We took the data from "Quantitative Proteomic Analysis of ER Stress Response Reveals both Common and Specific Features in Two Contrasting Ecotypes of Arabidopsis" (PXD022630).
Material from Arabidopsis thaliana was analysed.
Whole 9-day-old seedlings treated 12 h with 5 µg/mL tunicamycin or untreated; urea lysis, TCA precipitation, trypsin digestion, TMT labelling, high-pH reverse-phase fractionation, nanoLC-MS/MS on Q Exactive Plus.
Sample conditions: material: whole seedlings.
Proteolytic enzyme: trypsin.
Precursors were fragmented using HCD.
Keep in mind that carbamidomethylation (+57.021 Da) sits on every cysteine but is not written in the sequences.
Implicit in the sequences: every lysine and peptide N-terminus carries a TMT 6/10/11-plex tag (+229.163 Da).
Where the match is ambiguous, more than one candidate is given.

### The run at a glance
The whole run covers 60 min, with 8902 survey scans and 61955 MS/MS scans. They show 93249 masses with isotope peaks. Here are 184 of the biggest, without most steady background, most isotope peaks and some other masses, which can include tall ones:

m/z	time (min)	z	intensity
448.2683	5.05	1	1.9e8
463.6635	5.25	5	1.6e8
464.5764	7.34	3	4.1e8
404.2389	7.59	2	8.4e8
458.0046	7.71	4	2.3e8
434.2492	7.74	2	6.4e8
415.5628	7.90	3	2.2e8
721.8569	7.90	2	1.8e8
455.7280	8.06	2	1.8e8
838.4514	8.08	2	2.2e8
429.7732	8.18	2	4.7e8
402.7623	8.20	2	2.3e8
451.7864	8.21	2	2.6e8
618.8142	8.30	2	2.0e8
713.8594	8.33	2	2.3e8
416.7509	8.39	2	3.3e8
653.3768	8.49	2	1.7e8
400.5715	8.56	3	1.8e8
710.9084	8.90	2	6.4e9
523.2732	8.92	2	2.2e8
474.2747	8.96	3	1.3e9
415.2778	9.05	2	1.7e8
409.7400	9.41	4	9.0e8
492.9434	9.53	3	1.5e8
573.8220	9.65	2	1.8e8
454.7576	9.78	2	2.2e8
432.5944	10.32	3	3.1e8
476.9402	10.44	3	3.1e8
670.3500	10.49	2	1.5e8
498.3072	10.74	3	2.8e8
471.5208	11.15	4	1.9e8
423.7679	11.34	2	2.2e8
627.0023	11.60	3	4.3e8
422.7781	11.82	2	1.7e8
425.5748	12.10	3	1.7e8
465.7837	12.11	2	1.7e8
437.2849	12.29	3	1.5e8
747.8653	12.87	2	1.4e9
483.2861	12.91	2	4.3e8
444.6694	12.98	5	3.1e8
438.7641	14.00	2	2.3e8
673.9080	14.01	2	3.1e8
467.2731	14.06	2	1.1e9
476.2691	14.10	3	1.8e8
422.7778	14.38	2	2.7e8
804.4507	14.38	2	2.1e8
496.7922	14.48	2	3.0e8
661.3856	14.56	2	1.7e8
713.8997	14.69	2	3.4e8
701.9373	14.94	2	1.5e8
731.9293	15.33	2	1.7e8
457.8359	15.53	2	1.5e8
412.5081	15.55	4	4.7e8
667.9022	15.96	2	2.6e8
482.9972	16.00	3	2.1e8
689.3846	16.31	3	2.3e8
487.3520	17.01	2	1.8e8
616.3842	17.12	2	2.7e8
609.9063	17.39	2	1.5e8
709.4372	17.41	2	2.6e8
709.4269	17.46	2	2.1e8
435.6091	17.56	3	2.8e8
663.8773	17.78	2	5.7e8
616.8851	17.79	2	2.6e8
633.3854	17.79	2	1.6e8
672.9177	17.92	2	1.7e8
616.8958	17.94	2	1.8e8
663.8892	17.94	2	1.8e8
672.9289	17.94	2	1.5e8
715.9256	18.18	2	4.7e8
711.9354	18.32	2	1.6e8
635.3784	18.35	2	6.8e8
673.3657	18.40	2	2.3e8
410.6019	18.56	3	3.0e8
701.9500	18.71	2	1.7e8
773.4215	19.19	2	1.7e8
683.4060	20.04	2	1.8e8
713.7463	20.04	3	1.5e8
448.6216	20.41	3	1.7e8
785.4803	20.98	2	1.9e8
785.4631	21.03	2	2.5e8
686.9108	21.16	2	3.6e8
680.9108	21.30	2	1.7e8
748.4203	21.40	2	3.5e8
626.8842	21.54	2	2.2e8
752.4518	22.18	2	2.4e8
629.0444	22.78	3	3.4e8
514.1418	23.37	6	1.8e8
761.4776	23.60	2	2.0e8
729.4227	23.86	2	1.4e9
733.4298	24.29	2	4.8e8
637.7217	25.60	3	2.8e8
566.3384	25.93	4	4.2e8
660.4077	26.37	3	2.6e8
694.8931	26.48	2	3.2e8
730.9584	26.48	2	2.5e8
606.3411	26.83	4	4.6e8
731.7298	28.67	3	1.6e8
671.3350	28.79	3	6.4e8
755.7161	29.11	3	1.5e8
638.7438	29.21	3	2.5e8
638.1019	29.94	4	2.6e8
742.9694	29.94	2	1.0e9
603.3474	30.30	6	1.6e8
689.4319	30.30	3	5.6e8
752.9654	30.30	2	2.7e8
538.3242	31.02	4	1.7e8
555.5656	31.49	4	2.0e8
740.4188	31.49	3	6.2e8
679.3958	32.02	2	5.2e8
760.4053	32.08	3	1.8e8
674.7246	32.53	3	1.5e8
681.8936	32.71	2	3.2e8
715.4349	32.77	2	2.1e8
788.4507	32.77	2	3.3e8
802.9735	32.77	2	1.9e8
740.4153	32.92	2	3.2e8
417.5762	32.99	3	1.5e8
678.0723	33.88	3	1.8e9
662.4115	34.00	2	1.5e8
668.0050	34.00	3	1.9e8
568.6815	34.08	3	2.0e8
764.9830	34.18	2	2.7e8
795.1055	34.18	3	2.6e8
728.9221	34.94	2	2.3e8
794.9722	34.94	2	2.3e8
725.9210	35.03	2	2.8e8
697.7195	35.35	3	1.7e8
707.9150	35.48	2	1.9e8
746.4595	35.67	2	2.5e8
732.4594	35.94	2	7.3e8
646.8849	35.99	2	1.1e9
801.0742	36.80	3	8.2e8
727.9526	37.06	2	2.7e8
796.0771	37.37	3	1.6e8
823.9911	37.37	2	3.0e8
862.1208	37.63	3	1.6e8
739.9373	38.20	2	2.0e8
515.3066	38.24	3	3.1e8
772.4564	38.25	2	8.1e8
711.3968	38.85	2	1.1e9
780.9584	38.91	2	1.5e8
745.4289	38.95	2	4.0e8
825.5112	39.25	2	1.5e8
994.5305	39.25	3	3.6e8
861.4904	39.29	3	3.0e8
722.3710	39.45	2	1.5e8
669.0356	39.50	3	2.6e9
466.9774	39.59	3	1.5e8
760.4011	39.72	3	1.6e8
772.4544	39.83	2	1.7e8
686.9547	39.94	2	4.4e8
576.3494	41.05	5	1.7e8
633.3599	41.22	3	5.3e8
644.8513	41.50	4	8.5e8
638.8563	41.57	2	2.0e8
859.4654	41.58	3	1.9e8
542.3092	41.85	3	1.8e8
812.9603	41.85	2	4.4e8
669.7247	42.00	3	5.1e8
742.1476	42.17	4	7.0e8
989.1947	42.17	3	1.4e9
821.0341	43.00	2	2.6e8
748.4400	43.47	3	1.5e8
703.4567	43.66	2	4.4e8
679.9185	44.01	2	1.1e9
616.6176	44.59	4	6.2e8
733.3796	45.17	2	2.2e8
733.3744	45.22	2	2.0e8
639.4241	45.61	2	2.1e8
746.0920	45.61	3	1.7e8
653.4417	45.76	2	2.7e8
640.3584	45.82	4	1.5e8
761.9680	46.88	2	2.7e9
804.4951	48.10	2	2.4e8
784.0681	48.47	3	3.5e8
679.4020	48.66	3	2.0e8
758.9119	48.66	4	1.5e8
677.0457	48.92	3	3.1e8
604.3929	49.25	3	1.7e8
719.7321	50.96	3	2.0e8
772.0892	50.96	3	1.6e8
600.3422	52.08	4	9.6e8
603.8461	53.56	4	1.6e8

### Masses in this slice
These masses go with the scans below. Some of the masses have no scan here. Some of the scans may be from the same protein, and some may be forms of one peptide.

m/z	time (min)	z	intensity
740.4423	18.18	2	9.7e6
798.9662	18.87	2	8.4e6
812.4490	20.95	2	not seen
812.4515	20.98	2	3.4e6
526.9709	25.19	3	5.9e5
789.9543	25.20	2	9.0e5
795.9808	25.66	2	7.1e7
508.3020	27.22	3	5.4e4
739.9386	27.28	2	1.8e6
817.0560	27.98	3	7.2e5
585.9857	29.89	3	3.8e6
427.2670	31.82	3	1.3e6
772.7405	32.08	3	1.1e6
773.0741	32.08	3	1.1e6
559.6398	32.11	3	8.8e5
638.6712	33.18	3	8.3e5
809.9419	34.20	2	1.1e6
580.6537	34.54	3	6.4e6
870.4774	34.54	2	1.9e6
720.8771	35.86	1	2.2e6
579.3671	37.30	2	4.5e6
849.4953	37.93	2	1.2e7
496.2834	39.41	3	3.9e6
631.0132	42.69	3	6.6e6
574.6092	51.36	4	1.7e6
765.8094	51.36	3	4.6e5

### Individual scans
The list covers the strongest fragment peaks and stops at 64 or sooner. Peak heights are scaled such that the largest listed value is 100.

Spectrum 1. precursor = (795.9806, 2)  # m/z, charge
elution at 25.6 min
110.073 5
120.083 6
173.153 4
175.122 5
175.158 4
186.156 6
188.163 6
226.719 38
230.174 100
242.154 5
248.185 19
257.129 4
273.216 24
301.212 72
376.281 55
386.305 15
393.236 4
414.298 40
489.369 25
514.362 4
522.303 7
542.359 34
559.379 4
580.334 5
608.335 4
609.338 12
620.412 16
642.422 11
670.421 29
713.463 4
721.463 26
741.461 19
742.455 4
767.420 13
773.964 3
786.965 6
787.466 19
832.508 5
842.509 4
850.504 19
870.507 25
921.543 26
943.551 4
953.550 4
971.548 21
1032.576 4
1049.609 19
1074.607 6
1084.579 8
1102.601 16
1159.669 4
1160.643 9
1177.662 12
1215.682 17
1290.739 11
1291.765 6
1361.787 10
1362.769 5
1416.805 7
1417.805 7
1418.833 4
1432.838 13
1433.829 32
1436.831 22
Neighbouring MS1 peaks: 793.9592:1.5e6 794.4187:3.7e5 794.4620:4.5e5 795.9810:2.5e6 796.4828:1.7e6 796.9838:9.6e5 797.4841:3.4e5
First choice: AIQQAETMIK, 0.99
Source protein: Protein BTR1 (BTR1, Q9LZ82)
Peak annotations: 230.174 (whole tag); 242.154 (internal-IQ); 257.129 (internal-QQ); 273.216 (a1); 301.212 (b1); 376.281 (y1); 386.305 (a2); 414.298 (b2); 489.369 (y2); 514.362 (a3); 542.359 (b3); 580.334 (y8-H2O++); 620.412 (y3); 642.422 (a4); 670.421 (b4); 713.463 (a5); 721.463 (y4); 741.461 (b5); 742.455 (b5 isotope); 786.965 (precursor-H2O++); 787.466 (precursor-NH3++); 842.509 (a6); 850.504 (y5); 870.507 (b6); 921.543 (y6); 943.551 (a7); 953.550 (b7-H2O); 971.548 (b7); 1032.576 (y7-NH3); 1049.609 (y7); 1074.607 (a8); 1084.579 (b8-H2O); 1102.601 (b8); 1159.669 (y8-H2O); 1160.643 (y8-NH3); 1177.662 (y8); 1215.682 (b9); 1290.739 (y9)

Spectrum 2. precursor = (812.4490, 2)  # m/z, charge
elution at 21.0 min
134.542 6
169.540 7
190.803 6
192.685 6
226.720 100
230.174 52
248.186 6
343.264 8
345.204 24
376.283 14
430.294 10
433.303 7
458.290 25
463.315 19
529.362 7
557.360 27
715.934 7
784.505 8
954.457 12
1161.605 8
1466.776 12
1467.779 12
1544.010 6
First choice: DLVISECDSK, 0.99
Source protein: Adenylyl cyclase-associated protein (AT9943_LOCUS17501, A0A7G2F4Q9)
Peak annotations: 230.174 (whole tag); 345.204 (b1); 376.283 (y1); 430.294 (a2); 458.290 (b2); 463.315 (y2); 529.362 (a3); 557.360 (b3); 954.457 (y6)

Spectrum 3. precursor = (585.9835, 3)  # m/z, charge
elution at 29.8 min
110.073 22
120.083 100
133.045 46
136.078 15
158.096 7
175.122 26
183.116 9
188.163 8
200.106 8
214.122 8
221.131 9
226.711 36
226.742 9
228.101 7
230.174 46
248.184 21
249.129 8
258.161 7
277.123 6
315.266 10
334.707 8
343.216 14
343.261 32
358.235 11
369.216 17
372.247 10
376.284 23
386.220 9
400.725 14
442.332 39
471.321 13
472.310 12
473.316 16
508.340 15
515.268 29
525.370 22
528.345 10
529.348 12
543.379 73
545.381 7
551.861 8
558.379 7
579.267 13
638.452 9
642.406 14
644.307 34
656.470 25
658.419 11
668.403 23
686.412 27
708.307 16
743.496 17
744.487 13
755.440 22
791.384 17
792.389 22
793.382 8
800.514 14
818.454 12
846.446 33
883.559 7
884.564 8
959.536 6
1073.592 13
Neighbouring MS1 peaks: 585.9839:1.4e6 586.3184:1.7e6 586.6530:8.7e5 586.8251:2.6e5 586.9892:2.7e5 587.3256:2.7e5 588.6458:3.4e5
First choice: LVTLSGTFEEQM(ox)R, 0.99
Source protein: Protein BTR1 (BTR1, Q9LZ82)
Peak annotations: 120.083 (Imm-F); 158.096 (y1-NH3); 175.122 (y1); 230.174 (whole tag); 258.161 (y2-CH4SO); 315.266 (a1); 343.261 (b1); 386.220 (y3-CH4SO); 442.332 (b2); 515.268 (y4-CH4SO); 525.370 (b3-H2O); 543.379 (b3); 579.267 (y4); 638.452 (b4-H2O); 644.307 (y5-CH4SO); 656.470 (b4); 708.307 (y5); 743.496 (b5); 744.487 (b5 isotope); 791.384 (y6-CH4SO); 800.514 (b6); 883.559 (b7-H2O)

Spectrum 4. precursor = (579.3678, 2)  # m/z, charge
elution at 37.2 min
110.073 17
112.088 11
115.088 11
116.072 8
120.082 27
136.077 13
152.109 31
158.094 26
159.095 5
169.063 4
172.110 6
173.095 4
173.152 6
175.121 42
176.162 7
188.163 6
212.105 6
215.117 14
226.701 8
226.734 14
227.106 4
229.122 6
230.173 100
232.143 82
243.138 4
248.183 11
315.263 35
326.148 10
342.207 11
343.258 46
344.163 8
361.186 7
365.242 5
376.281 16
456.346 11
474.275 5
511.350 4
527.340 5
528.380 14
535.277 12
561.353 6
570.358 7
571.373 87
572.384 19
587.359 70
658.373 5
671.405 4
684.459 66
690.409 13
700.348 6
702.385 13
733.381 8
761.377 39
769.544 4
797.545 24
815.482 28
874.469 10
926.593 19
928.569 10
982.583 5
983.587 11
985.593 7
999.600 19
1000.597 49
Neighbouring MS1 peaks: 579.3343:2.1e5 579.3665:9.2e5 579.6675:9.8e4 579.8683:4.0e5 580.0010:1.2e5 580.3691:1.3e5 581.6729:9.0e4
First choice: IIDLIEGR, 0.99
Source protein: DEAD-box ATP-dependent RNA helicase 3, chloroplastic (RH3, Q8L7S8)
Peak annotations: 112.088 (Imm-R-NH3); 158.094 (y1-NH3); 159.095 (y1-NH3 isotope); 175.121 (y1); 215.117 (y2-NH3); 229.122 (internal-ID); 230.173 (whole tag); 232.143 (y2); 243.138 (internal-IE); 315.263 (a1); 342.207 (internal-IDL); 343.258 (b1); 344.163 (y3-NH3); 361.186 (y3); 456.346 (b2); 474.275 (y4); 570.358 (precursor-H2O++); 571.373 (b3); 572.384 (b3 isotope); 587.359 (y5); 684.459 (b4); 702.385 (y6); 769.544 (a5); 797.545 (b5); 815.482 (y7); 926.593 (b6)

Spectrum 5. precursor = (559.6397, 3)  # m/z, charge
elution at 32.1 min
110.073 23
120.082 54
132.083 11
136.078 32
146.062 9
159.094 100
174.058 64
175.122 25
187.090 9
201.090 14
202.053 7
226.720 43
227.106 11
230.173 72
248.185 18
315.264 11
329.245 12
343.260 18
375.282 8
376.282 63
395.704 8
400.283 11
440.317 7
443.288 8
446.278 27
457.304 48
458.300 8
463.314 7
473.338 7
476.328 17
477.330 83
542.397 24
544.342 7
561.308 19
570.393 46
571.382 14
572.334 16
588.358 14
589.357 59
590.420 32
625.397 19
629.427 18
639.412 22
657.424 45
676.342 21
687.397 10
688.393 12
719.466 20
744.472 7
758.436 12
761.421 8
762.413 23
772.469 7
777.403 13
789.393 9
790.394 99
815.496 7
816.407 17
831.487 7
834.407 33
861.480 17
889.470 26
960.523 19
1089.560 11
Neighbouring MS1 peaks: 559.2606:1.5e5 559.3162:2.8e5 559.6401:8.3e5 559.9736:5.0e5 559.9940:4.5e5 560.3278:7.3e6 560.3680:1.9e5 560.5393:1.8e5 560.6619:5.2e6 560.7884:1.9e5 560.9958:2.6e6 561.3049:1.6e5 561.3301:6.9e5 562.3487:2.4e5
First choice: IGGLSWGTDDASLR, 0.99
Source protein: Glycine-rich RNA-binding protein 2, mitochondrial (RBG2, Q9SVM8)
Peak annotations: 159.094 (Imm-W); 175.122 (y1); 230.173 (whole tag); 315.264 (a1); 343.260 (b1); 400.283 (b2); 446.278 (y4); 457.304 (b3); 458.300 (b3 isotope); 542.397 (a4); 561.308 (y5); 570.393 (b4); 629.427 (a5); 639.412 (b5-H2O); 657.424 (b5); 676.342 (y6); 816.407 (y8-H2O); 834.407 (y8)

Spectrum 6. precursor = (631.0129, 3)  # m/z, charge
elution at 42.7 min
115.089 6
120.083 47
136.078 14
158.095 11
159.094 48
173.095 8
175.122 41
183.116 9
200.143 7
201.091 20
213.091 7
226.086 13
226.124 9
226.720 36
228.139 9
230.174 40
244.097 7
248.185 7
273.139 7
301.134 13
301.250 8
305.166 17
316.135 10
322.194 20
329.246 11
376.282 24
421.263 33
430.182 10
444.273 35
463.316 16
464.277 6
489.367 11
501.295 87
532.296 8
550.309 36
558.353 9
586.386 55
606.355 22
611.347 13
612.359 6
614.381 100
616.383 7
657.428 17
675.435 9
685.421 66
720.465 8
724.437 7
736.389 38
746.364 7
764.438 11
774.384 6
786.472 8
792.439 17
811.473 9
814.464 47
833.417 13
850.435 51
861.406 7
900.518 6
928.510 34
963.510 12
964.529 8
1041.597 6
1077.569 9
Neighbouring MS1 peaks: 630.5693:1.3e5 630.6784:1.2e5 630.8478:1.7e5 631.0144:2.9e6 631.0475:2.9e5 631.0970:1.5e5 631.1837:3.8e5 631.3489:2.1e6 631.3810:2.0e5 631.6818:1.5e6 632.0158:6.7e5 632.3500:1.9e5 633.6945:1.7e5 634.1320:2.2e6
First choice: VDGIAENLNWEVFR, 0.99
Source protein: Phosphomethylpyrimidine synthase, chloroplastic (THIC, O82392)
Peak annotations: 120.083 (Imm-F); 158.095 (y1-NH3); 159.094 (Imm-W); 173.095 (internal-AE-CO); 175.122 (y1); 200.143 (internal-NL-CO); 201.091 (internal-AE); 226.086 (internal-EN-H2O); 228.139 (internal-NL); 230.174 (whole tag); 244.097 (internal-EN); 273.139 (internal-NW-CO); 301.134 (internal-NW); 301.250 (a1); 305.166 (y2-NH3); 316.135 (internal-WE); 322.194 (y2); 329.246 (b1); 421.263 (y3); 430.182 (internal-NWE); 444.273 (b2); 501.295 (b3); 532.296 (y4-H2O); 550.309 (y4); 586.386 (a4); 614.381 (b4); 657.428 (a5); 685.421 (b5); 736.389 (y5); 786.472 (a6); 814.464 (b6); 850.435 (y6); 900.518 (a7); 928.510 (b7); 1041.597 (b8); 1077.569 (y8)

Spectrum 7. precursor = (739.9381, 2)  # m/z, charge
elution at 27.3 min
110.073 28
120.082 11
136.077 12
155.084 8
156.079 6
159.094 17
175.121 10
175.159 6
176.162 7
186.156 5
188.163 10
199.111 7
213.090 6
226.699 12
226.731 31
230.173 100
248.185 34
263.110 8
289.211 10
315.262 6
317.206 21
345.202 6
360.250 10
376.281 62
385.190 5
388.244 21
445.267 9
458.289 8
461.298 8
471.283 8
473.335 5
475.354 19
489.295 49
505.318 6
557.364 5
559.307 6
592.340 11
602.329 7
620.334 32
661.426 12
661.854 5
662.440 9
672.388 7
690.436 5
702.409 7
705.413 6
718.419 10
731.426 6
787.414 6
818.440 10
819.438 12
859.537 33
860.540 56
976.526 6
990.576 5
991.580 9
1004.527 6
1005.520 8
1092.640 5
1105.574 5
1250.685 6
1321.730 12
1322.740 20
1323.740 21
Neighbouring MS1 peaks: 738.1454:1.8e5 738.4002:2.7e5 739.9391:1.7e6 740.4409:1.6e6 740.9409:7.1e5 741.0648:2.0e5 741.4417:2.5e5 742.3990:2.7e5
First choice: SATMPTWVK, 0.99
Source protein: DEAD-box ATP-dependent RNA helicase 3, chloroplastic (RH3, Q8L7S8)
Peak annotations: 159.094 (Imm-W); 230.173 (whole tag); 289.211 (a1); 317.206 (b1); 360.250 (a2); 376.281 (y1); 385.190 (internal-PTW); 388.244 (b2); 461.298 (a3); 471.283 (b3-H2O); 475.354 (y2); 489.295 (b3); 592.340 (a4); 602.329 (b4-H2O); 620.334 (b4); 661.426 (y3); 662.440 (y3 isotope); 731.426 (precursor-NH3++); 818.440 (b6); 859.537 (y5); 976.526 (a7); 990.576 (y6); 1004.527 (b7)

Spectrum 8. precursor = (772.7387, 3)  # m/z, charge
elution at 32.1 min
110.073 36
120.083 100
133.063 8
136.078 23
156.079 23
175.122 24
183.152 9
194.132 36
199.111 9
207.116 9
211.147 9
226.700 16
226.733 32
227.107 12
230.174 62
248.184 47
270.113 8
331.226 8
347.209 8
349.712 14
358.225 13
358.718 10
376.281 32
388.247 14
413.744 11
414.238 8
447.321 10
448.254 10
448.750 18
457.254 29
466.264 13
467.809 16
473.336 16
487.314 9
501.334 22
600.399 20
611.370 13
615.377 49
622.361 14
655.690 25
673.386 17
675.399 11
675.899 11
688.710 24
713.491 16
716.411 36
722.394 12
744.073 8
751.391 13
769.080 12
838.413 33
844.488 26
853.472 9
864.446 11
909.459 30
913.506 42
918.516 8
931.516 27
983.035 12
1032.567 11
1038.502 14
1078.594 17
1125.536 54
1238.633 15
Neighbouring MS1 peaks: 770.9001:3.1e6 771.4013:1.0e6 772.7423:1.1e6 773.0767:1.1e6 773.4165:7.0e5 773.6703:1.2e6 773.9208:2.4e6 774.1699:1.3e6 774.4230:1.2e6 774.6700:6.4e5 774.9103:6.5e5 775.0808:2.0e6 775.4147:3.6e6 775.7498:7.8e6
First choice: ASLNTQSFISEASFQETAR, 0.99
Source protein: DNA-directed RNA polymerase subunit beta'' (rpoC2, P56764)
Peak annotations: 120.083 (Imm-F); 175.122 (y1); 230.174 (whole tag); 347.209 (y3); 388.247 (b2); 457.254 (internal-LNTQ); 473.336 (a3); 501.334 (b3); 615.377 (b4); 751.391 (y6); 838.413 (y7); 844.488 (b6); 909.459 (y8); 913.506 (b7-H2O); 931.516 (b7); 1038.502 (y9); 1078.594 (b8); 1125.536 (y10); 1238.633 (y11)

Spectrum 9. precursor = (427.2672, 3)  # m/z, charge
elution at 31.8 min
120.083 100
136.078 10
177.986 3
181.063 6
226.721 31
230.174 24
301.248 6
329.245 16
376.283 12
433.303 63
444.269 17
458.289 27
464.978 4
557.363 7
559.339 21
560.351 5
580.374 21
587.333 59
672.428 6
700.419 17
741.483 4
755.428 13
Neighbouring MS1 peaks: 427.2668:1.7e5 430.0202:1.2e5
First choice: VEELFGK, 0.98
Source protein: transaldolase (At1g12230, F4IC59)
Peak annotations: 120.083 (Imm-F); 230.174 (whole tag); 301.248 (a1); 329.245 (b1); 376.283 (y1); 433.303 (y2); 458.289 (b2); 559.339 (a3); 560.351 (a3 isotope); 580.374 (y3); 587.333 (b3); 672.428 (a4); 700.419 (b4)

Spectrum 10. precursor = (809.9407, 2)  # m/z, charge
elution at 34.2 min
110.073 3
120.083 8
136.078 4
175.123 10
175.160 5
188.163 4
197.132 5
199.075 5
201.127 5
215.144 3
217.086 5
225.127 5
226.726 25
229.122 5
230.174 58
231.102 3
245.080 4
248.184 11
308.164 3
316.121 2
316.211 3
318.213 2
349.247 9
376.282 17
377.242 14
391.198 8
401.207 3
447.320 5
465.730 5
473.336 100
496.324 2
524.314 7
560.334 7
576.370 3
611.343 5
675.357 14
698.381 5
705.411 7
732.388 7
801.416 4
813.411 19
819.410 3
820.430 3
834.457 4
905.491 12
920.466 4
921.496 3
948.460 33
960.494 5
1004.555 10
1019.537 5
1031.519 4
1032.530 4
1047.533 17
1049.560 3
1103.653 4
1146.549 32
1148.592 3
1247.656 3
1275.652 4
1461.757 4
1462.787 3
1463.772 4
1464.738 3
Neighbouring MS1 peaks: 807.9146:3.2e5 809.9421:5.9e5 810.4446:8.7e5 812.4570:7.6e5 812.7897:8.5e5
First choice: FFSSDFADPK, 0.99
Source protein: DNA-directed RNA polymerase subunit beta'' (rpoC2, P56764)
Peak annotations: 120.083 (Imm-F); 230.174 (whole tag); 349.247 (a1); 376.282 (y1); 377.242 (b1); 473.336 (y2); 496.324 (a2); 524.314 (b2); 611.343 (b3); 698.381 (b4); 813.411 (b5); 921.496 (y6); 1031.519 (b7); 1032.530 (b7 isotope); 1146.549 (b8)

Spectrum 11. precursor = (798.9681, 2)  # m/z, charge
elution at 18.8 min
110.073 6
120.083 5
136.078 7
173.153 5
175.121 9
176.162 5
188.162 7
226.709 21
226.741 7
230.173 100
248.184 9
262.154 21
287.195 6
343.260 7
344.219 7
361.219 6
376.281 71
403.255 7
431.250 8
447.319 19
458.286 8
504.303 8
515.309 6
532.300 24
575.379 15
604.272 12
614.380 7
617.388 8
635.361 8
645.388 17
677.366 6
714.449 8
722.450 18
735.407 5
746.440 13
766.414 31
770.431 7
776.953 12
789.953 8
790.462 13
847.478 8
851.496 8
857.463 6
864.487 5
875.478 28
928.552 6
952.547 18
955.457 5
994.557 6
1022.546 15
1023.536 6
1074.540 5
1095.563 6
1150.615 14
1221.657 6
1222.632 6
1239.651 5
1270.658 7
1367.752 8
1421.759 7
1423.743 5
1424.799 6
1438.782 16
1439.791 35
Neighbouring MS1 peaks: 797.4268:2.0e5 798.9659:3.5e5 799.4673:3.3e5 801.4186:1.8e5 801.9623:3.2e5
First choice: GGSTITEFQAK, 0.99
Source protein: Protein BTR1 (BTR1, Q9LZ82)
Peak annotations: 120.083 (Imm-F); 230.173 (whole tag); 287.195 (b1); 344.219 (b2); 376.281 (y1); 403.255 (a3); 431.250 (b3); 447.319 (y2); 504.303 (a4); 532.300 (b4); 575.379 (y3); 617.388 (a5); 645.388 (b5); 722.450 (y4); 746.440 (b6); 789.953 (precursor-H2O++); 790.462 (precursor-NH3++); 847.478 (a7); 851.496 (y5); 857.463 (b7-H2O); 875.478 (b7); 952.547 (y6); 994.557 (a8); 1022.546 (b8); 1023.536 (b8 isotope); 1150.615 (b9); 1221.657 (b10)

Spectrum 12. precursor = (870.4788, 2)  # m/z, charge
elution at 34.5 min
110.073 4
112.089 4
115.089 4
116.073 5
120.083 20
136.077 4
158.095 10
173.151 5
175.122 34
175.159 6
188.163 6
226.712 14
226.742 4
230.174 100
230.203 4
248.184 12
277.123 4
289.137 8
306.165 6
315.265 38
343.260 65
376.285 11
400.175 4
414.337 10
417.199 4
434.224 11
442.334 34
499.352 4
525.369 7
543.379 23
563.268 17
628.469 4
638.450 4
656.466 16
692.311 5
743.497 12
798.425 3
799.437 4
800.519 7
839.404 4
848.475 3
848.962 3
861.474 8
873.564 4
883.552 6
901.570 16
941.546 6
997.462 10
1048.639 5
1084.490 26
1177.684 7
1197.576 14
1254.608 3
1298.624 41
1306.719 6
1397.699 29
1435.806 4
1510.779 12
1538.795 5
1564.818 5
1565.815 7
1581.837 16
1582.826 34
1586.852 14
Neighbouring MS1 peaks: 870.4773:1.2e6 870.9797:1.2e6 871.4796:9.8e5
Compared with scan 3, this peptide measures about 15.99 Da lighter. Shared peaks include scan 3's b1, b2, b3, b4, b5, b6 and y1. Shifted by that mass: scan 3's y4 to 563.268, y5 to 692.311.
First choice: LVTLSGTFEEQMR, 0.99
Source protein: Protein BTR1 (BTR1, Q9LZ82)
Peak annotations: 112.089 (Imm-R-NH3); 120.083 (Imm-F); 158.095 (y1-NH3); 175.122 (y1); 230.174 (whole tag); 277.123 (internal-FE); 289.137 (y2-NH3); 306.165 (y2); 315.265 (a1); 343.260 (b1); 414.337 (a2); 417.199 (y3-NH3); 434.224 (y3); 442.334 (b2); 525.369 (b3-H2O); 543.379 (b3); 563.268 (y4); 628.469 (a4); 638.450 (b4-H2O); 656.466 (b4); 692.311 (y5); 743.497 (b5); 800.519 (b6); 861.474 (precursor-H2O++); 873.564 (a7); 883.552 (b7-H2O); 901.570 (b7); 997.462 (y8); 1048.639 (b8); 1084.490 (y9); 1177.684 (b9); 1197.576 (y10); 1298.624 (y11); 1306.719 (b10); 1397.699 (y12)

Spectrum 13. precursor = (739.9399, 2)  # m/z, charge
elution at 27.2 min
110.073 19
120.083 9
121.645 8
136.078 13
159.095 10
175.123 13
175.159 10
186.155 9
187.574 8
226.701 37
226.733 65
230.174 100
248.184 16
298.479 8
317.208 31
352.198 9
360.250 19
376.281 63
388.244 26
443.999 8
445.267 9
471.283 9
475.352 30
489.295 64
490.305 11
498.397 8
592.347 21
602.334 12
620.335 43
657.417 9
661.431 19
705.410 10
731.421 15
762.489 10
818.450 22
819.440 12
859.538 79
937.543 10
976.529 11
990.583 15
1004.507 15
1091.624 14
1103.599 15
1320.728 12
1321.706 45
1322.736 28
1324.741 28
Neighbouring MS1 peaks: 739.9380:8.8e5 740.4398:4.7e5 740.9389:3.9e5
The same precursor as scan 7 and at about the same time. Recurring here: scan 7's b4, b6, b7, y1, y2, y3, y5 and y6.
First choice: SATMPTWVK, 0.99
Source protein: DEAD-box ATP-dependent RNA helicase 3, chloroplastic (RH3, Q8L7S8)
Peak annotations: 159.095 (Imm-W); 230.174 (whole tag); 317.208 (b1); 360.250 (a2); 376.281 (y1); 388.244 (b2); 471.283 (b3-H2O); 475.352 (y2); 489.295 (b3); 490.305 (b3 isotope); 592.347 (a4); 602.334 (b4-H2O); 620.335 (b4); 661.431 (y3); 731.421 (precursor-NH3++); 762.489 (y4); 818.450 (b6); 819.440 (b6 isotope); 859.538 (y5); 976.529 (a7); 990.583 (y6); 1004.507 (b7); 1091.624 (y7); 1103.599 (b8)

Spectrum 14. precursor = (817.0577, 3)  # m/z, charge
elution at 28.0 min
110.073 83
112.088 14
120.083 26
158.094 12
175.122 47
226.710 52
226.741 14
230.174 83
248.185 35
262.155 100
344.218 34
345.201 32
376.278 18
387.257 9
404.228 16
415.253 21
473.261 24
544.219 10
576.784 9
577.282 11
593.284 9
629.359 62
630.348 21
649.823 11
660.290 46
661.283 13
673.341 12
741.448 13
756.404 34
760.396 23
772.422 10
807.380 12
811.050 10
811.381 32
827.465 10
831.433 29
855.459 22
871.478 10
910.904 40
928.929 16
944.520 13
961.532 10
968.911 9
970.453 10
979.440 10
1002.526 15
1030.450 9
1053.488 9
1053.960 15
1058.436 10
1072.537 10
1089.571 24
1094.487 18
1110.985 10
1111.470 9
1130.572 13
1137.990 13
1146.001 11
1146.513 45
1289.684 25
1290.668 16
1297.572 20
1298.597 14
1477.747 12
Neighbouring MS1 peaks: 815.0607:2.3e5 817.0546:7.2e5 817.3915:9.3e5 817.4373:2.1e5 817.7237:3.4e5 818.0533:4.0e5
First choice: NAVDMALADSSCAGLETTESR plus a sodium ion in place of a proton (+21.982 Da), site not determined, 0.90
Source protein: transaldolase (At1g12230, F4IC59)
Peak annotations: 112.088 (Imm-R-NH3); 158.094 (y1-NH3); 175.122 (y1); 230.174 (whole tag); 262.155 (y2); 344.218 (b1); 387.257 (a2); 415.253 (b2); 629.359 (b4); 760.396 (b5); 811.050 (precursor-H2O+++); 811.381 (precursor-NH3+++); 831.433 (b6); 910.904 (y17++); 944.520 (b7); 1053.488 (y20++); 1297.572 (y12); 1298.597 (y12 isotope)

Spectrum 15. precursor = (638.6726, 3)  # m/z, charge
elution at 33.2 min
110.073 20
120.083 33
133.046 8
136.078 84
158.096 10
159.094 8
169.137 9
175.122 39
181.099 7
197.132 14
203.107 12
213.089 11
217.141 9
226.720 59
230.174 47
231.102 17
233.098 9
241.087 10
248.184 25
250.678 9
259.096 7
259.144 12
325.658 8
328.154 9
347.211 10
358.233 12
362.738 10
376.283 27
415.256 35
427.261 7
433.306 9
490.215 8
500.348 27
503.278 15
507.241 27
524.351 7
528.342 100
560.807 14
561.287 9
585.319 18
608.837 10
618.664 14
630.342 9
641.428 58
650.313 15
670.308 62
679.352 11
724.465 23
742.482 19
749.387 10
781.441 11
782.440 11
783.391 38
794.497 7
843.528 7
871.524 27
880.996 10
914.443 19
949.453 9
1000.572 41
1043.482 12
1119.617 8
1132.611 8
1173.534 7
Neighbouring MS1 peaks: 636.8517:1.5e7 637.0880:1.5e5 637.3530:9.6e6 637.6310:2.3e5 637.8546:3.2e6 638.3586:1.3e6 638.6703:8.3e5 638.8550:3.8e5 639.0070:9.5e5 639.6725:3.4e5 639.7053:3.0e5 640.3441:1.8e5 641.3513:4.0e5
First choice: QGIITEEMLYCATR, 0.99
Source protein: Phosphomethylpyrimidine synthase, chloroplastic (THIC, O82392)
Peak annotations: 133.046 (Imm-C(cam)); 136.078 (Imm-Y); 158.096 (y1-NH3); 175.122 (y1); 203.107 (internal-TE-CO); 213.089 (internal-TE-H2O); 230.174 (whole tag); 231.102 (internal-TE); 241.087 (internal-EE-H2O); 259.096 (internal-EE); 259.144 (y2-NH3); 347.211 (y3); 358.233 (b1); 415.256 (b2); 490.215 (y4-NH3); 500.348 (a3); 507.241 (y4); 528.342 (b3); 641.428 (b4); 670.308 (y5); 724.465 (b5-H2O); 742.482 (b5); 783.391 (y6); 843.528 (a6); 871.524 (b6); 914.443 (y7); 1000.572 (b7); 1043.482 (y8)

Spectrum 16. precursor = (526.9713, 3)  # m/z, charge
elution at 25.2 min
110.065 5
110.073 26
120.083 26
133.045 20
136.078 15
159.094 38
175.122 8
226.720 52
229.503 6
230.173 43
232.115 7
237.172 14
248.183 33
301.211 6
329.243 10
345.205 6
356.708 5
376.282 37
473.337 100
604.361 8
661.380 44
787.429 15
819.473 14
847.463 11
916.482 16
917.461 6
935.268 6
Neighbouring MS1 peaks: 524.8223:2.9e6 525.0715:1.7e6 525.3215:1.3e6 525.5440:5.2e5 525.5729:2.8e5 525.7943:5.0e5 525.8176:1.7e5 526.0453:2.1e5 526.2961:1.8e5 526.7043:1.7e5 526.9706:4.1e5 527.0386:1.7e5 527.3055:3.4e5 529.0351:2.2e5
First choice: VTSSGWCVPK, 0.95
Source protein: Adenylyl cyclase-associated protein (AT9943_LOCUS17501, A0A7G2F4Q9)
Peak annotations: 133.045 (Imm-C(cam)); 159.094 (Imm-W); 230.173 (whole tag); 237.172 (y2++); 329.243 (b1); 376.282 (y1); 473.337 (y2); 604.361 (b4); 661.380 (b5); 819.473 (a6); 847.463 (b6)

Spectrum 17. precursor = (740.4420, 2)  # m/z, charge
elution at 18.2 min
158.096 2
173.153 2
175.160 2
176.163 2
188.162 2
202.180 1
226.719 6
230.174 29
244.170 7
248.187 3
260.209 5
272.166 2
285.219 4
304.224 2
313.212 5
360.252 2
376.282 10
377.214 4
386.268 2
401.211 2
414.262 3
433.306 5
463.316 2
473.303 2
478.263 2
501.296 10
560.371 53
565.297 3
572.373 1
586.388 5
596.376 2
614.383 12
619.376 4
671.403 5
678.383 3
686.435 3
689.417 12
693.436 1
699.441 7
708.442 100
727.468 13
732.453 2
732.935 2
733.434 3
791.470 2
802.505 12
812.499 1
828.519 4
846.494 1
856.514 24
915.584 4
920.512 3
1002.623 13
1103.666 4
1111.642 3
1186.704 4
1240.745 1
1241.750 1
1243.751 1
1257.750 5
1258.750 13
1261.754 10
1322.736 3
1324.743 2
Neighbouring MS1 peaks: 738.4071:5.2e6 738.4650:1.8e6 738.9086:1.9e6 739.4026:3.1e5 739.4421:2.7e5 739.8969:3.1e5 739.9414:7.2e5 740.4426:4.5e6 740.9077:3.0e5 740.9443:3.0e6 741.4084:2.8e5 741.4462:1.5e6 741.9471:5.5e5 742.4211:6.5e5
First choice: M(ox)TSILEPSK, 0.99
Source protein: Pyruvate kinase (At2g36580, Q9SJQ0)
Peak annotations: 230.174 (whole tag); 376.282 (y1); 377.214 (b1); 414.262 (b2-CH4SO); 463.316 (y2); 478.263 (b2); 501.296 (b3-CH4SO); 560.371 (y3); 565.297 (b3); 614.383 (b4-CH4SO); 671.403 (y4-H2O); 678.383 (b4); 689.417 (y4); 708.442 (precursor-CH4SO++); 727.468 (b5-CH4SO); 791.470 (b5); 802.505 (y5); 856.514 (b6-CH4SO); 915.584 (y6); 920.512 (b6); 1002.623 (y7); 1103.666 (y8)

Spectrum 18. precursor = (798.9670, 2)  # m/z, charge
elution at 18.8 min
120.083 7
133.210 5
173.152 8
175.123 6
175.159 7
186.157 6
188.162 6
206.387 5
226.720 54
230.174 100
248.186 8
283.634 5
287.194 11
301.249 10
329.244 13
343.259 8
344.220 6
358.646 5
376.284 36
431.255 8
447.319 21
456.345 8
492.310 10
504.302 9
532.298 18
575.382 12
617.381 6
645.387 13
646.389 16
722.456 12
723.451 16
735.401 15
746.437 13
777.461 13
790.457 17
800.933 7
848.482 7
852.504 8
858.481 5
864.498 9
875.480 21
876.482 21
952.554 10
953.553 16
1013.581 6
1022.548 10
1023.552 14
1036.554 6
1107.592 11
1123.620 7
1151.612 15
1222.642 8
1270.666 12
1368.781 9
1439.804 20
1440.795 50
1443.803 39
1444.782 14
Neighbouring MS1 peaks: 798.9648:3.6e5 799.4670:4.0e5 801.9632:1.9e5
The same precursor as scan 11 and at about the same time. Shared peaks include scan 11's b6, b7, b8, y1, y2, y3, y4 and y6.
First choice: GGSTITEFQAK, 0.99
Source protein: Protein BTR1 (BTR1, Q9LZ82)
Peak annotations: 120.083 (Imm-F); 230.174 (whole tag); 287.194 (b1); 344.220 (b2); 376.284 (y1); 431.255 (b3); 447.319 (y2); 504.302 (a4); 532.298 (b4); 575.382 (y3); 645.387 (b5); 722.456 (y4); 746.437 (b6); 790.457 (precursor-NH3++); 875.480 (b7); 876.482 (b7 isotope); 952.554 (y6); 1022.548 (b8)

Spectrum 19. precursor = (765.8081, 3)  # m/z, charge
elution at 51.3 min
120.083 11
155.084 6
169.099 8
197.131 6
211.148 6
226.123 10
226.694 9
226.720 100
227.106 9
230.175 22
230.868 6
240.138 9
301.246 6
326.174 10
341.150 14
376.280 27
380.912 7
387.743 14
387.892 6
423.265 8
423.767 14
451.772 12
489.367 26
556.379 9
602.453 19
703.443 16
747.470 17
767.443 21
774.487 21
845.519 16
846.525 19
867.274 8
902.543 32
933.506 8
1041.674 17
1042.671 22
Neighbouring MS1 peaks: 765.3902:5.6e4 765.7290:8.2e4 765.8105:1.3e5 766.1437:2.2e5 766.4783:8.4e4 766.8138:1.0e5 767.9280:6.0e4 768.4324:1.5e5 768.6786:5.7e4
First choice: VINFAAGPAALPENVLLK, 0.99
Source protein: Phosphoserine aminotransferase 2, chloroplastic (PSAT2, Q9SHP0)
Peak annotations: 120.083 (Imm-F); 226.123 (internal-AGP); 230.175 (whole tag); 240.138 (internal-PAA); 301.246 (a1); 341.150 (internal-PEN); 376.280 (y1); 489.367 (y2); 556.379 (b3); 602.453 (y3); 703.443 (b4); 774.487 (b5); 845.519 (b6); 902.543 (b7); 1041.674 (y7); 1042.671 (y7 isotope)

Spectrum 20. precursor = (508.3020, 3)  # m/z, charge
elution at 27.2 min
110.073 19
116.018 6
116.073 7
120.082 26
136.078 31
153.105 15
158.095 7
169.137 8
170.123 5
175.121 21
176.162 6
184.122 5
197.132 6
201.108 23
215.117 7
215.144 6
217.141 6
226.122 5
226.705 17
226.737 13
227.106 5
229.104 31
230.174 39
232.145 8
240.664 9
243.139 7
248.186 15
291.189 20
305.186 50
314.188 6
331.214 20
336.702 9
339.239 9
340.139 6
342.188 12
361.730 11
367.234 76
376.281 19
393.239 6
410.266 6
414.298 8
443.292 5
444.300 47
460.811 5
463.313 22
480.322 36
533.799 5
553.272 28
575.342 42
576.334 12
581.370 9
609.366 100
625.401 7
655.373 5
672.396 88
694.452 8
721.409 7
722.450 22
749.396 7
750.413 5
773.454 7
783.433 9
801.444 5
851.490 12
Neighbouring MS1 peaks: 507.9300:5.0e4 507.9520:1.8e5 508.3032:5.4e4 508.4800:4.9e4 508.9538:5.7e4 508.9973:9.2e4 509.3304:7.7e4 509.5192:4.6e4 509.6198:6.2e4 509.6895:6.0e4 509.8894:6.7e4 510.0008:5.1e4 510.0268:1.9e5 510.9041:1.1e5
First choice: HLELEPMIVGR, 0.99
Source protein: Phosphomethylpyrimidine synthase, chloroplastic (THIC, O82392)
Peak annotations: 110.073 (Imm-H); 158.095 (y1-NH3); 175.121 (y1); 184.122 (b1++); 201.108 (internal-PM-CO); 215.117 (y2-NH3); 215.144 (internal-LE-CO); 227.106 (internal-EP); 229.104 (internal-PM); 230.174 (whole tag); 232.145 (y2); 240.664 (b2++); 243.139 (internal-LE); 305.186 (b3++); 314.188 (y3-NH3); 331.214 (y3); 336.702 (y6++); 339.239 (a1); 342.188 (internal-PMI); 361.730 (b4++); 367.234 (b1); 444.300 (y4); 480.322 (b2); 575.342 (y5); 581.370 (a3); 609.366 (b3); 655.373 (y6-NH3); 672.396 (y6); 694.452 (a4); 722.450 (b4); 783.433 (y7-H2O); 801.444 (y7); 851.490 (b5)

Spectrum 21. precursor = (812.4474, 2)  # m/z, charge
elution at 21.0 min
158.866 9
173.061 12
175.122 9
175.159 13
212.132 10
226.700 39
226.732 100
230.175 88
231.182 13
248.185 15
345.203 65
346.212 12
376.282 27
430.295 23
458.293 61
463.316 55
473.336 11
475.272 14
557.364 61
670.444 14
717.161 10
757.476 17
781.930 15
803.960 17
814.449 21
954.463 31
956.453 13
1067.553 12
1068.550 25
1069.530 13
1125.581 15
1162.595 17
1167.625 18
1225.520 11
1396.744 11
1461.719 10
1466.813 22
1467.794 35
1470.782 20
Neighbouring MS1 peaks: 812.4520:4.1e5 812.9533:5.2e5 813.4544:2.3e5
The same precursor as scan 2 and at about the same time. The peaks in common include scan 2's b1, b2, b3, y1, y2 and y6.
First choice: DLVISECDSK, 0.99
Source protein: Adenylyl cyclase-associated protein (AT9943_LOCUS17501, A0A7G2F4Q9)
Peak annotations: 230.175 (whole tag); 231.182 (whole tag isotope); 345.203 (b1); 346.212 (b1 isotope); 376.282 (y1); 430.295 (a2); 458.293 (b2); 463.316 (y2); 557.364 (b3); 670.444 (b4); 757.476 (b5); 803.960 (precursor-NH3++); 954.463 (y6); 1067.553 (y7)

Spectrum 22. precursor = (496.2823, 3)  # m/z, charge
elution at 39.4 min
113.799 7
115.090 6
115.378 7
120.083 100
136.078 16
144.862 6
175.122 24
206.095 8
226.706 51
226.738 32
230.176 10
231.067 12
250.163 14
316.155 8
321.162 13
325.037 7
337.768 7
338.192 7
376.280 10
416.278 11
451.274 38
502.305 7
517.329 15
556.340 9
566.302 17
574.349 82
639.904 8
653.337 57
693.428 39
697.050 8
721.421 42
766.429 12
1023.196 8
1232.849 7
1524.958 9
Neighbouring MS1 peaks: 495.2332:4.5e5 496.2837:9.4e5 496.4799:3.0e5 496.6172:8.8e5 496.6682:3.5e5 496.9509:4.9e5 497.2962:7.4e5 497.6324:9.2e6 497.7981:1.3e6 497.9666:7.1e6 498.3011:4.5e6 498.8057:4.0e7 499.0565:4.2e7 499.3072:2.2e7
First choice: SVTGFLSDLYR, 0.99
Source protein: DEAD-box ATP-dependent RNA helicase 3, chloroplastic (RH3, Q8L7S8)
Peak annotations: 120.083 (Imm-F); 136.078 (Imm-Y); 175.122 (y1); 230.176 (whole tag); 316.155 (internal-LSD); 321.162 (y2-NH3); 338.192 (y2); 416.278 (b2); 451.274 (y3); 517.329 (b3); 556.340 (b4-H2O); 566.302 (y4); 574.349 (b4); 653.337 (y5); 693.428 (a5); 721.421 (b5); 766.429 (y6)

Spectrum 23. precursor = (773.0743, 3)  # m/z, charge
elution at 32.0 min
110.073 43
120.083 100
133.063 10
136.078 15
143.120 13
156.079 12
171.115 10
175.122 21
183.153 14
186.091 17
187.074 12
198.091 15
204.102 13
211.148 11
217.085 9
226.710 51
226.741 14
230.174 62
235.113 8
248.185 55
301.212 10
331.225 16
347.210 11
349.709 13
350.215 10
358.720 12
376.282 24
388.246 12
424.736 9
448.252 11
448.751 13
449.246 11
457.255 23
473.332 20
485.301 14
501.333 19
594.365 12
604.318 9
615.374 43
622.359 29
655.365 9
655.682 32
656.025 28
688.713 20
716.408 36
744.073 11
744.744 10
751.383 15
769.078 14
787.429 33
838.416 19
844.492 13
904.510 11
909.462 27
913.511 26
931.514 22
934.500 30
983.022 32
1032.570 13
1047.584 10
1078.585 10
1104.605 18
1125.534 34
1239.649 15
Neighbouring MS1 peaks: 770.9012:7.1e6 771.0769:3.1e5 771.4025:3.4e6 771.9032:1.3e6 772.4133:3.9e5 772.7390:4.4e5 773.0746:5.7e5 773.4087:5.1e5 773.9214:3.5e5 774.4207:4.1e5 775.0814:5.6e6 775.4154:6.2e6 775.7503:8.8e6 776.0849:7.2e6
First choice: ASLNTQSFISEASFQETAR at M+1, 0.99
Source protein: DNA-directed RNA polymerase subunit beta'' (rpoC2, P56764)
Peak annotations: 120.083 (Imm-F); 175.122 (y1); 230.174 (whole tag); 301.212 (b1); 347.210 (y3); 388.246 (b2); 473.332 (a3); 501.333 (b3); 604.318 (y5); 615.374 (b4); 751.383 (y6); 838.416 (y7); 844.492 (b6); 909.462 (y8); 913.511 (b7-H2O); 931.514 (b7); 1078.585 (b8); 1125.534 (y10)

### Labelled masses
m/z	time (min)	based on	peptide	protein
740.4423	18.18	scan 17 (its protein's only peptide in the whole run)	M(ox)TSILEPSK	Pyruvate kinase (Q9SJQ0) (rests on one peptide)
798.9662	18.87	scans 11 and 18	GGSTITEFQAK	BTR1
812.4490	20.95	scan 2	DLVISECDSK	Adenylyl cyclase-associated protein (A0A7G2F4Q9)
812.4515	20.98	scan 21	DLVISECDSK	Adenylyl cyclase-associated protein (A0A7G2F4Q9)
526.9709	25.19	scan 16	VTSSGWCVPK	Adenylyl cyclase-associated protein (A0A7G2F4Q9)
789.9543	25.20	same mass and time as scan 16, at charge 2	VTSSGWCVPK	Adenylyl cyclase-associated protein (A0A7G2F4Q9)
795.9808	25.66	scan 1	AIQQAETMIK	BTR1
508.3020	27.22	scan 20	HLELEPMIVGR	THIC
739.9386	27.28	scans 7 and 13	SATMPTWVK	RH3
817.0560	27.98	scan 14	NAVDMALADSSCAGLETTESR with a sodium ion in place of a proton (+21.982 Da); the site is not settled	transaldolase (F4IC59)
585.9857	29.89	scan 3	LVTLSGTFEEQM(ox)R	BTR1
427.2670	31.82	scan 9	VEELFGK	transaldolase (F4IC59)
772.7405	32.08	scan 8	ASLNTQSFISEASFQETAR	rpoC2
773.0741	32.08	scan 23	ASLNTQSFISEASFQETAR at M+1	rpoC2
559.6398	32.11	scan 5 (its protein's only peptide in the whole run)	IGGLSWGTDDASLR	RBG2 (rests on one peptide)
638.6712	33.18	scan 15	QGIITEEMLYCATR	THIC
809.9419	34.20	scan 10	FFSSDFADPK	rpoC2
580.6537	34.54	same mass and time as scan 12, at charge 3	LVTLSGTFEEQMR	BTR1
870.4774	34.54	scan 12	LVTLSGTFEEQMR	BTR1
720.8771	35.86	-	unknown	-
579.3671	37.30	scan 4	IIDLIEGR	RH3
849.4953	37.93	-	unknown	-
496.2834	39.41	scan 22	SVTGFLSDLYR	RH3
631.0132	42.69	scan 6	VDGIAENLNWEVFR	THIC
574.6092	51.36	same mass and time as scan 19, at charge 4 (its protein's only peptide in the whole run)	VINFAAGPAALPENVLLK	PSAT2 (rests on one peptide)
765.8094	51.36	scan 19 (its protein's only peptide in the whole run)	VINFAAGPAALPENVLLK	PSAT2 (rests on one peptide)

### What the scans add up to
- Scans 1, 3, 11, 12 and 18: 3 peptides of Protein BTR1 (BTR1, Q9LZ82). These scans cover residues 53-63, 170-182 and 292-301 of its 313 residues.
- Scans 2, 16 and 21: 2 peptides of Adenylyl cyclase-associated protein (AT9943_LOCUS17501, A0A7G2F4Q9). These scans cover residues 766-775 and 1300-1309 of its 1447 residues.
- Scans 4, 7, 13 and 22: 3 peptides of DEAD-box ATP-dependent RNA helicase 3, chloroplastic (RH3, Q8L7S8). These scans cover residues 239-246, 290-298 and 569-579 of its 748 residues.
- Scans 6, 15 and 20: 3 peptides of Phosphomethylpyrimidine synthase, chloroplastic (THIC, O82392). These scans cover residues 171-184, 209-219 and 292-305 of its 644 residues.
- Scans 8, 10 and 23: 2 peptides of DNA-directed RNA polymerase subunit beta'' (rpoC2, P56764). These scans cover residues 526-535 and 1272-1290 of its 1376 residues.
- Scans 9 and 14: 2 peptides of transaldolase (At1g12230, F4IC59). These scans cover residues 140-160 and 414-420 of its 427 residues.